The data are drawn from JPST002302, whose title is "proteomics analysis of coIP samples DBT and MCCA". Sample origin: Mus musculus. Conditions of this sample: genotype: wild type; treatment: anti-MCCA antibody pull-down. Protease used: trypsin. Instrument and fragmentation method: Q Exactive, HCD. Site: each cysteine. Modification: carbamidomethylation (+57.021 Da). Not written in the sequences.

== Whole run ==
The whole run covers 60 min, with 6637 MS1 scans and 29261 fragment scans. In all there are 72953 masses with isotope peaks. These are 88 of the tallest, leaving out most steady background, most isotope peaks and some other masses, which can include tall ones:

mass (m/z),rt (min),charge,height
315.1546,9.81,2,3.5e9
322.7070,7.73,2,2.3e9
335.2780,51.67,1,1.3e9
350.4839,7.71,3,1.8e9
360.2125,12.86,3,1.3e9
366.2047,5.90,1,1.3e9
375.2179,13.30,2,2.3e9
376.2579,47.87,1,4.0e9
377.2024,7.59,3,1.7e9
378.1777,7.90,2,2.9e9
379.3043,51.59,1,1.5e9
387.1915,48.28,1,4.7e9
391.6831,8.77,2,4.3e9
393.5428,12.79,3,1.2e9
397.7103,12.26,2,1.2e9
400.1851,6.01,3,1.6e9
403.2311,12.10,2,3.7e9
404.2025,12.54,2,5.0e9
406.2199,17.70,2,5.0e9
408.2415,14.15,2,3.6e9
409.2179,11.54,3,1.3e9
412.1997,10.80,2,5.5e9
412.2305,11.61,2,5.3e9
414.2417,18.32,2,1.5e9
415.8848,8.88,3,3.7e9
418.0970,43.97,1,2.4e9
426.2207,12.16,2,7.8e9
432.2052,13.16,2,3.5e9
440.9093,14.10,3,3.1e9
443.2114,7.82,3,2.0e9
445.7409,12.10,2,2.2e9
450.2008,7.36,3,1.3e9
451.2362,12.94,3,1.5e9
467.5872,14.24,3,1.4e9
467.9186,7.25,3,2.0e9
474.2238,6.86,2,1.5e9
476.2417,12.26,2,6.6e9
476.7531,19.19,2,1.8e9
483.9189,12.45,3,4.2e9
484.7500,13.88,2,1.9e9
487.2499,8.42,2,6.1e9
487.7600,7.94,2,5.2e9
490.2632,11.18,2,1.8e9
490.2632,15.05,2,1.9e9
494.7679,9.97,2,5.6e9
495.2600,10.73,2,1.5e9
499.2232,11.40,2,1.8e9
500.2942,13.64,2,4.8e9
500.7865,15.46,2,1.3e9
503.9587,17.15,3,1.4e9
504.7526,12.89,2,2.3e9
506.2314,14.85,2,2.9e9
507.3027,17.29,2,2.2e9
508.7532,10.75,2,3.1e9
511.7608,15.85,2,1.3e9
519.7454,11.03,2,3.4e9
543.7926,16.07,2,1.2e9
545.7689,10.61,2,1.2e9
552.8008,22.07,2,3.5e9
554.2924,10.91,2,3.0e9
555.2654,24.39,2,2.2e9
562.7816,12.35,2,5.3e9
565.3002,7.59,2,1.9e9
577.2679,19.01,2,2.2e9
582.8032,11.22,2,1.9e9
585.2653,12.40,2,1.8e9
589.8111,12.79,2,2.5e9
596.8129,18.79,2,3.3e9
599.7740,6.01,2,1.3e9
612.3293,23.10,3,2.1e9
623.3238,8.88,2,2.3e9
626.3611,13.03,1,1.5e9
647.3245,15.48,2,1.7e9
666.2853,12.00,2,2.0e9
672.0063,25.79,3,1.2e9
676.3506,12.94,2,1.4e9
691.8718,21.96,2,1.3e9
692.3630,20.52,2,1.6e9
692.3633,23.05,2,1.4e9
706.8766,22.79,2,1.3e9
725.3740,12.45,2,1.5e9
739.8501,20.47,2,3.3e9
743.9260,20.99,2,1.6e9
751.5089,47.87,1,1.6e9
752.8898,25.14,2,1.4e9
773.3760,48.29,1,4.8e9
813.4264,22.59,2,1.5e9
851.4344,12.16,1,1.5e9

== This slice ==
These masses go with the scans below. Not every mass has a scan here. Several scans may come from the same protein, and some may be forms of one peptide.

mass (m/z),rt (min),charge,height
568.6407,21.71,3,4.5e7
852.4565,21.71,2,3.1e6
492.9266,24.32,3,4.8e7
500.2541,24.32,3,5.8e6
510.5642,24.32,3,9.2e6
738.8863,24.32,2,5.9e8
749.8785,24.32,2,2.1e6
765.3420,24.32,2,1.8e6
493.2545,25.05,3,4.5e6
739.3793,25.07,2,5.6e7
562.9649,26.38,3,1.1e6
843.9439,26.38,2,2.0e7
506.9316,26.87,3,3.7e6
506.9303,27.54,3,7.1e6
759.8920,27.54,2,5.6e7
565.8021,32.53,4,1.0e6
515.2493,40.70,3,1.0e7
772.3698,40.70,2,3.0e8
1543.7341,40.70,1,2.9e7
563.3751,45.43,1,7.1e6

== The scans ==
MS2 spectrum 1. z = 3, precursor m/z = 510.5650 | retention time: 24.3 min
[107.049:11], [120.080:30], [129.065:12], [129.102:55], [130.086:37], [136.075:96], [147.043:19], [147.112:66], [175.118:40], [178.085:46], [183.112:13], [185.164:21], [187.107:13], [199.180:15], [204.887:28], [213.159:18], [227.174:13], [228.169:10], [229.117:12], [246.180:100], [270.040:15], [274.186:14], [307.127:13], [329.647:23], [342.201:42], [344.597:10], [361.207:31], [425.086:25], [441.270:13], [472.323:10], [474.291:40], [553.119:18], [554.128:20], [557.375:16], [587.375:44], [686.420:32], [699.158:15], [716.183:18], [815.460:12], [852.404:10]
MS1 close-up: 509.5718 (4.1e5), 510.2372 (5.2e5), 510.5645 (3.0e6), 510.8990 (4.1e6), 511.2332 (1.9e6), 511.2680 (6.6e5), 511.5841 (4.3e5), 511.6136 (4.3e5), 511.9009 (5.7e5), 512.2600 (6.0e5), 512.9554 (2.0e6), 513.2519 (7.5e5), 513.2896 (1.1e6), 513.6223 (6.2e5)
Likeliest peptide: QNQEYQVLLDVK plus an iron(III) ion in place of three protons (+52.911 Da), site not determined, 90%
Source protein: Keratin, type I cuticular Ha1 (Krt31, Q61765) (or a close relative), a common contaminant
Peaks accounted for:
  129.10 y1-18
  130.09 y1-17
  136.08 imm. Y
  147.11 y1
  185.16 internal-VL-28
  199.18 internal-LL-28
  213.16 internal-VL
  227.17 internal-LL
  228.17 y2-18
  229.12 internal-LD
  246.18 y2
  342.20 internal-LLD
  361.21 y3
  441.27 internal-VLLD
  474.29 y4
  553.12 b4
  587.38 y5
  699.16 b5-17
  716.18 b5

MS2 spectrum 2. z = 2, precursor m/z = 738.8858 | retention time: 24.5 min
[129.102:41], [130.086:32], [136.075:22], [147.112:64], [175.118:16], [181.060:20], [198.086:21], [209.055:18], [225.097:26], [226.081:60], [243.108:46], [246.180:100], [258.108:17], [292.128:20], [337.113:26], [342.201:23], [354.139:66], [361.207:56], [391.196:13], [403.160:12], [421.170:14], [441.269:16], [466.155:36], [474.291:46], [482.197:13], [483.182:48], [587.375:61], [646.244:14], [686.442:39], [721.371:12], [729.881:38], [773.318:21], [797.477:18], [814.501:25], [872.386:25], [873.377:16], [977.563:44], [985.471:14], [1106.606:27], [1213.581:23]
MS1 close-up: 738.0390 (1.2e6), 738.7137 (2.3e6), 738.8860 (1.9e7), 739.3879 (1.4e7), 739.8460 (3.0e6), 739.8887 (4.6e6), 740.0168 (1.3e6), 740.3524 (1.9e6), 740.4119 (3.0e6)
Relative to scan 1, the neutral mass is about 52.92 Da lighter. Shared peaks include that scan's y1, y2, y3, y4 and y5.
Likeliest peptide: QNQEYQVLLDVK, 99%
Source protein: Keratin, type I cuticular Ha1 (Krt31, Q61765) (or a close relative), a common contaminant
Peaks accounted for:
  129.10 y1-18
  130.09 y1-17
  136.08 imm. Y
  147.11 y1
  225.10 b2-18
  226.08 b2-17
  243.11 b2
  246.18 y2
  258.11 internal-QE
  292.13 internal-YQ
  342.20 internal-LLD
  354.14 b3-17
  361.21 y3
  391.20 internal-YQV
  403.16 internal-QEY-18
  421.17 internal-QEY
  441.27 internal-VLLD
  474.29 y4
  482.20 b4-18
  483.18 b4-17
  587.38 y5
  646.24 b5-17
  686.44 y6
  729.88 precursor-18^2
  773.32 b6-18
  797.48 y7-17
  814.50 y7
  872.39 b7-18
  873.38 b7-17
  977.56 y8
  985.47 b8-18
  1106.61 y9
  1213.58 b10-18

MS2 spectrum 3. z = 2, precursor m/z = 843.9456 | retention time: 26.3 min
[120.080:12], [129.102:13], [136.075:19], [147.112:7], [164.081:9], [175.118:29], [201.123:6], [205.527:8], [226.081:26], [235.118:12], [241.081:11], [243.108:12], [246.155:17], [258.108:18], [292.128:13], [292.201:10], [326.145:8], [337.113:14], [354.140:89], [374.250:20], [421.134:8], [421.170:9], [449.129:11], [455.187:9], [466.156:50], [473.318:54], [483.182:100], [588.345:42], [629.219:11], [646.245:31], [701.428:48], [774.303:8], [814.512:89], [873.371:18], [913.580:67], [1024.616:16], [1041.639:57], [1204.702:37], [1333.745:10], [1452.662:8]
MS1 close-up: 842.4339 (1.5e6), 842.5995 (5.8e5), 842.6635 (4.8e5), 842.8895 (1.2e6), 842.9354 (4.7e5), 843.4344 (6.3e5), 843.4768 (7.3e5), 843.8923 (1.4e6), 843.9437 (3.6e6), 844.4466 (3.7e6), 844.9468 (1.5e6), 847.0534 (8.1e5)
Likeliest peptide: [Gln->pyro-Glu]-QNQEYQVLLDVKAR, 99%
Source protein: Keratin, type I cuticular Ha1 (Krt31, Q61765) (or a close relative), a common contaminant
Peaks accounted for:
  136.08 imm. Y
  175.12 y1
  226.08 b2
  243.11 internal-NQ
  246.16 y2
  258.11 internal-QE
  292.13 internal-YQ
  326.15 a3
  337.11 b3-17
  354.14 b3
  374.25 y3
  421.17 internal-QEY
  455.19 a4
  466.16 b4-17
  473.32 y4
  483.18 b4
  588.35 y5
  629.22 b5-17
  646.25 b5
  701.43 y6
  774.30 b6
  814.51 y7
  873.37 b7
  913.58 y8
  1024.62 y9-17
  1041.64 y9
  1204.70 y10
  1333.75 y11

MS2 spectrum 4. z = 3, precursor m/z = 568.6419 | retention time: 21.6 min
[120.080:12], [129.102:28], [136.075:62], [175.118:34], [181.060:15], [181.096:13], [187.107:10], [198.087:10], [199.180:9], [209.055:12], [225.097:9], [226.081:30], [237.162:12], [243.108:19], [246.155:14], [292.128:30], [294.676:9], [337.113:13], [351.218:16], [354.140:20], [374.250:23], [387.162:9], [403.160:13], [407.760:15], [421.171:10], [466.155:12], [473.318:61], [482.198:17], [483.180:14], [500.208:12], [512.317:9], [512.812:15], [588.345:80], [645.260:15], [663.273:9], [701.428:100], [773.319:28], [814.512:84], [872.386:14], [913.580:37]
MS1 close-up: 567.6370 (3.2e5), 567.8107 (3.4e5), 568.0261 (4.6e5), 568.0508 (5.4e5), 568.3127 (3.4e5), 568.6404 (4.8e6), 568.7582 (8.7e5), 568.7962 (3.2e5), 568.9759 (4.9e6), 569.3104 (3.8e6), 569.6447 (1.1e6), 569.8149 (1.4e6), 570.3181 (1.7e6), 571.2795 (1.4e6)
Compared with scan 3, the neutral mass is about 17.03 Da heavier. Recurring here: scan 3's y1, y2, y3, y4, y5, y6, y7 and y8. Shifted by that mass: that scan's b2 to 243.11, b4 to 500.21, b5 to 663.27.
Likeliest peptide: QNQEYQVLLDVKAR, 99%
Source protein: Keratin, type I cuticular Ha1 (Krt31, Q61765) (or a close relative), a common contaminant
Peaks accounted for:
  136.08 imm. Y
  175.12 y1
  225.10 b2-18
  226.08 b2-17
  237.16 y4^2
  243.11 b2
  246.16 y2
  292.13 internal-YQ
  294.68 y5^2
  351.22 y6^2
  354.14 b3-17
  374.25 y3
  403.16 internal-QEY-18
  407.76 y7^2
  421.17 internal-QEY
  473.32 y4
  482.20 b4-18
  483.18 b4-17
  500.21 b4
  512.32 y9-18^2
  512.81 y9-17^2
  588.35 y5
  645.26 b5-18
  663.27 b5
  701.43 y6
  773.32 b6-18
  814.51 y7
  872.39 b7-18
  913.58 y8

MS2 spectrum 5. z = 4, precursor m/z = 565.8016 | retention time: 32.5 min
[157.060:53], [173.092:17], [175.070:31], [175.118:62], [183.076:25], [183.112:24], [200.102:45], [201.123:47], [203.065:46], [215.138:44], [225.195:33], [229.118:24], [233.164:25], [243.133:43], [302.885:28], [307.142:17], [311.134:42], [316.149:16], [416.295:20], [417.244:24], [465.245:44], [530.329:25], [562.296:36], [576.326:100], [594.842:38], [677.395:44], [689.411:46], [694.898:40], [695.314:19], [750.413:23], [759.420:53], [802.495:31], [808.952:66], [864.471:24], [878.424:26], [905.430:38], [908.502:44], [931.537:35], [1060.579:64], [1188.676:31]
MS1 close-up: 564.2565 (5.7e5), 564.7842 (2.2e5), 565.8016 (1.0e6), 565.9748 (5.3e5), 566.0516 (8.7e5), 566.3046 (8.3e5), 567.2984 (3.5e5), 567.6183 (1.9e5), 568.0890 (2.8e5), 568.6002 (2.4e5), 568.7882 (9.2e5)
Likeliest peptide: SDLEAQVESLKEELLCLKR, 99%
Source protein: Keratin, type I cuticular Ha1 (Krt31, Q61765) (or a close relative), a common contaminant
Peaks accounted for:
  175.07 a2
  175.12 y1
  183.11 internal-SL-18
  200.10 internal-AQ
  201.12 internal-SL
  203.07 b2
  215.14 internal-LE-28
  229.12 internal-DL
  243.13 internal-LE
  316.15 b3
  416.30 y3
  576.33 y4
  594.84 y9^2
  689.41 y5
  694.90 y11^2
  750.41 y12-18^2
  759.42 y12^2
  802.50 y6
  808.95 y13^2
  864.47 y14-17^2
  908.50 y15^2
  931.54 y7
  1060.58 y8
  1188.68 y9

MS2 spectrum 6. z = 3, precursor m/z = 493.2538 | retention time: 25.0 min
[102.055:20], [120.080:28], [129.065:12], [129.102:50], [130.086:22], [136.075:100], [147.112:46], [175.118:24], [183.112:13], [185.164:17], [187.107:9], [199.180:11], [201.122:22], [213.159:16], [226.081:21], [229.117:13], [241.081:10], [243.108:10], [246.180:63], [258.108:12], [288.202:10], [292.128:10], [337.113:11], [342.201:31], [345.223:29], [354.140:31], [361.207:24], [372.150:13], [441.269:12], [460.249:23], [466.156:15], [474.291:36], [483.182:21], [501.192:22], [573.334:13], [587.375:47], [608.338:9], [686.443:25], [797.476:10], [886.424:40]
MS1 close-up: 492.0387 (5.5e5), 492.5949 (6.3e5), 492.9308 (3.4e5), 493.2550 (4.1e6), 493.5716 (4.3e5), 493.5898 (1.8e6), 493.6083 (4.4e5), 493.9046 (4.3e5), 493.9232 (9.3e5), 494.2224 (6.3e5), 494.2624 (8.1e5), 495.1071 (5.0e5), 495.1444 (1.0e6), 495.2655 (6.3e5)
Compared with scan 2, the neutral mass is about 0.98 Da heavier. Shared peaks include scan 2's b2, y1, y2, y3, y4, y5 and y6.
Likeliest peptide: QNQ[Deamidated]EYQVLLDVK, 85% / Q[Deamidated]NQEYQVLLDVK, 10% / QN[Deamidated]QEYQVLLDVK, 5%
These differ only in where the modification sits.
Source protein: Keratin, type I cuticular Ha1 (Krt31, Q61765) (or a close relative), a common contaminant
Peaks accounted for, taking the likeliest candidate:
  102.06 imm. E
  129.10 y1-18
  130.09 y1-17
  136.08 imm. Y
  147.11 y1
  185.16 internal-VL-28
  201.12 internal-LD-28
  213.16 internal-VL
  226.08 b2-17
  229.12 internal-LD
  243.11 b2
  246.18 y2
  292.13 internal-YQ
  342.20 internal-LLD
  354.14 b3-18
  361.21 y3
  372.15 b3
  441.27 internal-VLLD
  474.29 y4
  483.18 b4-18
  501.19 b4
  587.38 y5
  686.44 y6
  797.48 y7-17

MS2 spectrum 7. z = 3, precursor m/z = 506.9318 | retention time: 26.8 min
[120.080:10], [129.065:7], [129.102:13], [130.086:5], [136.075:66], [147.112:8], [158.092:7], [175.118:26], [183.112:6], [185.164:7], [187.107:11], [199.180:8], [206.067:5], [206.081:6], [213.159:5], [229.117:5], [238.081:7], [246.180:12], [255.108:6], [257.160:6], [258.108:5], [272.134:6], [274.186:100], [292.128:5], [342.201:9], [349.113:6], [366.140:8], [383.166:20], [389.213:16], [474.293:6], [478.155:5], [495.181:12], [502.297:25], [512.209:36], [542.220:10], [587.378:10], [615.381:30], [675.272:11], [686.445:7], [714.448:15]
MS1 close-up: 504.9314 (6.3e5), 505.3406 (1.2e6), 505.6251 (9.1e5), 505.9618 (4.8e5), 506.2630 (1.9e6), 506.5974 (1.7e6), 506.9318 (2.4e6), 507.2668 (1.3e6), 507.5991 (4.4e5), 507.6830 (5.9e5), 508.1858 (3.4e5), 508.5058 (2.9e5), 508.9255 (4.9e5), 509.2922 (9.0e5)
Against scan 2, this peptide measures about 42.02 Da heavier. Recurring here: scan 2's y1, y2, y4, y5 and y6.
Likeliest peptide: [Acetyl]-QNQEYQVLLDVK, 65% / none of these, 35%
Source protein: Keratin, type I cuticular Ha1 (Krt31, Q61765) (or a close relative), a common contaminant, if the peptide is right
Peaks accounted for:
  129.10 y1-18
  130.09 y1-17
  136.08 imm. Y
  147.11 y1
  246.18 y2
  342.20 internal-LLD
  474.29 y4
  542.22 b4
  587.38 y5
  686.45 y6

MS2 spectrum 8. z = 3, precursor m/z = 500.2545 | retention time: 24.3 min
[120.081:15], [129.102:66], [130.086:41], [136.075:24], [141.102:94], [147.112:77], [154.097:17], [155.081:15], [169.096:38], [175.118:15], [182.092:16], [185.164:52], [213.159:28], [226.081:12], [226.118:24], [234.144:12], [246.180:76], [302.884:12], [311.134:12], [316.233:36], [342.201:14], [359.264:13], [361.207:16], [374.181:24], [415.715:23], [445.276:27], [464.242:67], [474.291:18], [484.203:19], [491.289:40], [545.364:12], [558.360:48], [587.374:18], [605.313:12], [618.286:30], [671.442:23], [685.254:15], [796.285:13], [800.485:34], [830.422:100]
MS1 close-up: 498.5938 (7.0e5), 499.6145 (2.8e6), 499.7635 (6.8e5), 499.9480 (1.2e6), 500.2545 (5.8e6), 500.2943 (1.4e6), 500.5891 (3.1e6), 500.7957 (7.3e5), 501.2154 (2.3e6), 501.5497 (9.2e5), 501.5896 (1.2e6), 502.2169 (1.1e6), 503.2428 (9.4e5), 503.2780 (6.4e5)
Compared with scan 2, this peptide measures about 21.98 Da heavier. Shared peaks include that scan's y1, y2, y3, y4 and y5.
Likeliest peptide: QNQEYQVLLDVK with a sodium ion in place of a proton (+21.982 Da); the site is not settled, 90%
Source protein: Keratin, type I cuticular Ha1 (Krt31, Q61765) (or a close relative), a common contaminant
Peaks accounted for:
  129.10 y1-18
  130.09 y1-17
  136.08 imm. Y
  147.11 y1
  226.08 b2-17
  246.18 y2
  342.20 internal-LLD
  361.21 y3
  474.29 y4
  587.37 y5
  685.25 b5
  796.29 b6-17

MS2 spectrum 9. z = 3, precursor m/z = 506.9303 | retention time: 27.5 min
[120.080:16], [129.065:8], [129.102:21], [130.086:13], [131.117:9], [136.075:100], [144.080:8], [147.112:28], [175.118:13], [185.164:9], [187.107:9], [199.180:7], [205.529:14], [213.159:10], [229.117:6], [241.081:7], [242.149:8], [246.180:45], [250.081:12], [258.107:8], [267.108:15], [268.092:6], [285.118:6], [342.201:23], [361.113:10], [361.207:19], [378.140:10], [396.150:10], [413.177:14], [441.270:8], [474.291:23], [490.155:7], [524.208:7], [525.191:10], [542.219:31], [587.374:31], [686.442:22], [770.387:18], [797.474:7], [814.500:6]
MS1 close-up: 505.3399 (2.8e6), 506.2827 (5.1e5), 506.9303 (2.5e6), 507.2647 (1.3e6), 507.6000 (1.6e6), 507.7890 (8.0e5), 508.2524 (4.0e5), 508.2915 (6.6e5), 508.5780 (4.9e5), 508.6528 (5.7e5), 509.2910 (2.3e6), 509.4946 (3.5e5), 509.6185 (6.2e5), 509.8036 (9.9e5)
Against scan 2, this peptide measures about 42.01 Da heavier. Shared peaks include that scan's y1, y2, y3, y4, y5, y6 and y7. Shifted by that mass: that scan's b2 to 285.12.
Likeliest peptide: [Acetyl]-QNQEYQVLLDVK, 75% / none of these, 25%
Source protein: Keratin, type I cuticular Ha1 (Krt31, Q61765) (or a close relative), a common contaminant, if the peptide is right
Peaks accounted for:
  129.10 y1-18
  130.09 y1-17
  136.08 imm. Y
  147.11 y1
  185.16 internal-VL-28
  213.16 internal-VL
  229.12 internal-LD
  246.18 y2
  258.11 internal-QE
  267.11 b2-18
  268.09 b2-17
  285.12 b2
  342.20 internal-LLD
  361.21 y3
  396.15 b3-17
  413.18 b3
  441.27 internal-VLLD
  474.29 y4
  524.21 b4-18
  525.19 b4-17
  542.22 b4
  587.37 y5
  686.44 y6
  797.47 y7-17
  814.50 y7

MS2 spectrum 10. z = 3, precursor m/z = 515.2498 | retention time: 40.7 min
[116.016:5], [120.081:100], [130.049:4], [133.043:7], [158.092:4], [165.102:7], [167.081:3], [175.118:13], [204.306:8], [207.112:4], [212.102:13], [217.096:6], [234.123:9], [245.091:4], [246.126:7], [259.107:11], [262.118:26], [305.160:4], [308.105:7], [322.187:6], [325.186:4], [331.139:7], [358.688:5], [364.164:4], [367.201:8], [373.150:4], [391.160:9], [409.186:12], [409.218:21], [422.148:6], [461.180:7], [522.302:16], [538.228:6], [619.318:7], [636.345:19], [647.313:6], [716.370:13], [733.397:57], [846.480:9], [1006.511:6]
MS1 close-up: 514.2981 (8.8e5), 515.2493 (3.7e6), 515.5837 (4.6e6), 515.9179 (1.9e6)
Likeliest peptide: [Acetyl]-SFNFCLPNLSFR, 99%
Peaks accounted for:
  120.08 imm. F
  130.05 b1
  133.04 imm. C(cam)
  158.09 y1-17
  175.12 y1
  212.10 internal-PN
  234.12 internal-FN-28
  259.11 b2-18
  262.12 internal-FN
  305.16 y2-17
  308.11 internal-FC
  322.19 y2
  325.19 internal-LPN
  358.69 y6-17^2
  367.20 y6^2
  373.15 b3-18
  391.16 b3
  409.19 internal-FNF
  409.22 y3
  422.15 internal-NFC
  522.30 y4
  538.23 b4
  619.32 y5-17
  636.35 y5
  716.37 y6-17
  733.40 y6
  846.48 y7
  1006.51 y8

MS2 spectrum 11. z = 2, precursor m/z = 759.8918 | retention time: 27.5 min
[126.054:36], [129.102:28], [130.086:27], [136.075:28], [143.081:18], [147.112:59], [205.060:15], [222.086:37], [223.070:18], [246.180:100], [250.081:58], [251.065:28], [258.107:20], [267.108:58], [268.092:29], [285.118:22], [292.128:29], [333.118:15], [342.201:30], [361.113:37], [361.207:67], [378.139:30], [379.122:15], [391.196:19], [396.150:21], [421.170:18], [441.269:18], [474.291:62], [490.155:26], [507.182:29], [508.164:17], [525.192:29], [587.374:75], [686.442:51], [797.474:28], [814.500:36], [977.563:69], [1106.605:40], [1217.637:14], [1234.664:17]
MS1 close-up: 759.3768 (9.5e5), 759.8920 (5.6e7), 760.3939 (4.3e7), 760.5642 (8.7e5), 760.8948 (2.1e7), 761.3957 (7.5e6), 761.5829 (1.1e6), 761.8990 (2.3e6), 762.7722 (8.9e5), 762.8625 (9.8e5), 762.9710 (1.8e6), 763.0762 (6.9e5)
Likeliest peptide: [Acetyl]-QNQEYQVLLDVK, 30% / none of these, 70%
Source protein: Keratin, type I cuticular Ha1 (Krt31, Q61765) (or a close relative), a common contaminant, if the peptide is right
Peaks accounted for:
  129.10 y1-18
  130.09 y1-17
  136.08 imm. Y
  143.08 a1
  147.11 y1
  246.18 y2
  258.11 internal-QE
  267.11 b2-18
  268.09 b2-17
  285.12 b2
  292.13 internal-YQ
  342.20 internal-LLD
  361.21 y3
  391.20 internal-YQV
  396.15 b3-17
  421.17 internal-QEY
  441.27 internal-VLLD
  474.29 y4
  525.19 b4-17
  587.37 y5
  686.44 y6
  797.47 y7-17
  814.50 y7
  977.56 y8
  1106.61 y9
  1217.64 y10-17
  1234.66 y10

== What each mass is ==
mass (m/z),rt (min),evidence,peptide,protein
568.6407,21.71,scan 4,QNQEYQVLLDVKAR,"Krt31 (or a close relative), a contaminant"
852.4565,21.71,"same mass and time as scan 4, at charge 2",QNQEYQVLLDVKAR,"Krt31 (or a close relative), a contaminant"
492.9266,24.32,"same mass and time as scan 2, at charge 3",QNQEYQVLLDVK,"Krt31 (or a close relative), a contaminant"
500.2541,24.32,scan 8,"QNQEYQVLLDVK plus a sodium ion in place of a proton (+21.982 Da), site not determined","Krt31 (or a close relative), a contaminant"
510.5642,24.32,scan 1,QNQEYQVLLDVK with an iron(III) ion in place of three protons (+52.911 Da); the site is not settled,"Krt31 (or a close relative), a contaminant"
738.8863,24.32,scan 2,QNQEYQVLLDVK,"Krt31 (or a close relative), a contaminant"
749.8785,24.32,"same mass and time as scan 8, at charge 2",QNQEYQVLLDVK with a sodium ion in place of a proton (+21.982 Da) (unlocalised),"Krt31 (or a close relative), a contaminant"
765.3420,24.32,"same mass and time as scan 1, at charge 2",QNQEYQVLLDVK + an iron(III) ion in place of three protons (+52.911 Da) (site open),"Krt31 (or a close relative), a contaminant"
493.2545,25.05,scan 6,QNQ[Deamidated]EYQVLLDVK (site uncertain),"Krt31 (or a close relative), a contaminant"
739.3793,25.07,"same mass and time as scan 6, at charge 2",QNQ[Deamidated]EYQVLLDVK (site uncertain),"Krt31 (or a close relative), a contaminant"
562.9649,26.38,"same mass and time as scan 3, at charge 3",[Gln->pyro-Glu]-QNQEYQVLLDVKAR,"Krt31 (or a close relative), a contaminant"
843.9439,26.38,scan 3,[Gln->pyro-Glu]-QNQEYQVLLDVKAR,"Krt31 (or a close relative), a contaminant"
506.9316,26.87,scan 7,[Acetyl]-QNQEYQVLLDVK (uncertain),"Krt31 (or a close relative), a contaminant, if the peptide is right"
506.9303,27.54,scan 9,[Acetyl]-QNQEYQVLLDVK (uncertain),"Krt31 (or a close relative), a contaminant, if the peptide is right"
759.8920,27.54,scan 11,[Acetyl]-QNQEYQVLLDVK (only a guess),"Krt31 (or a close relative), a contaminant, if the peptide is right"
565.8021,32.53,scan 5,SDLEAQVESLKEELLCLKR,"Krt31 (or a close relative), a contaminant"
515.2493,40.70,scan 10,[Acetyl]-SFNFCLPNLSFR,-
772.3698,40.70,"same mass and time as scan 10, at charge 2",[Acetyl]-SFNFCLPNLSFR,-
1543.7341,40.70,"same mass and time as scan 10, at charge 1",[Acetyl]-SFNFCLPNLSFR,-
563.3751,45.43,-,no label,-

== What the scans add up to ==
- Scans 1, 2, 3, 4, 5, 6 and 8: 3 peptides of Keratin, type I cuticular Ha1 (Krt31, Q61765), a common contaminant. These scans cover residues 174-192 and 335-348 of its 416 residues. 2 of the peptides could also come from a close relative. Scans 7, 9 and 11 may belong here too.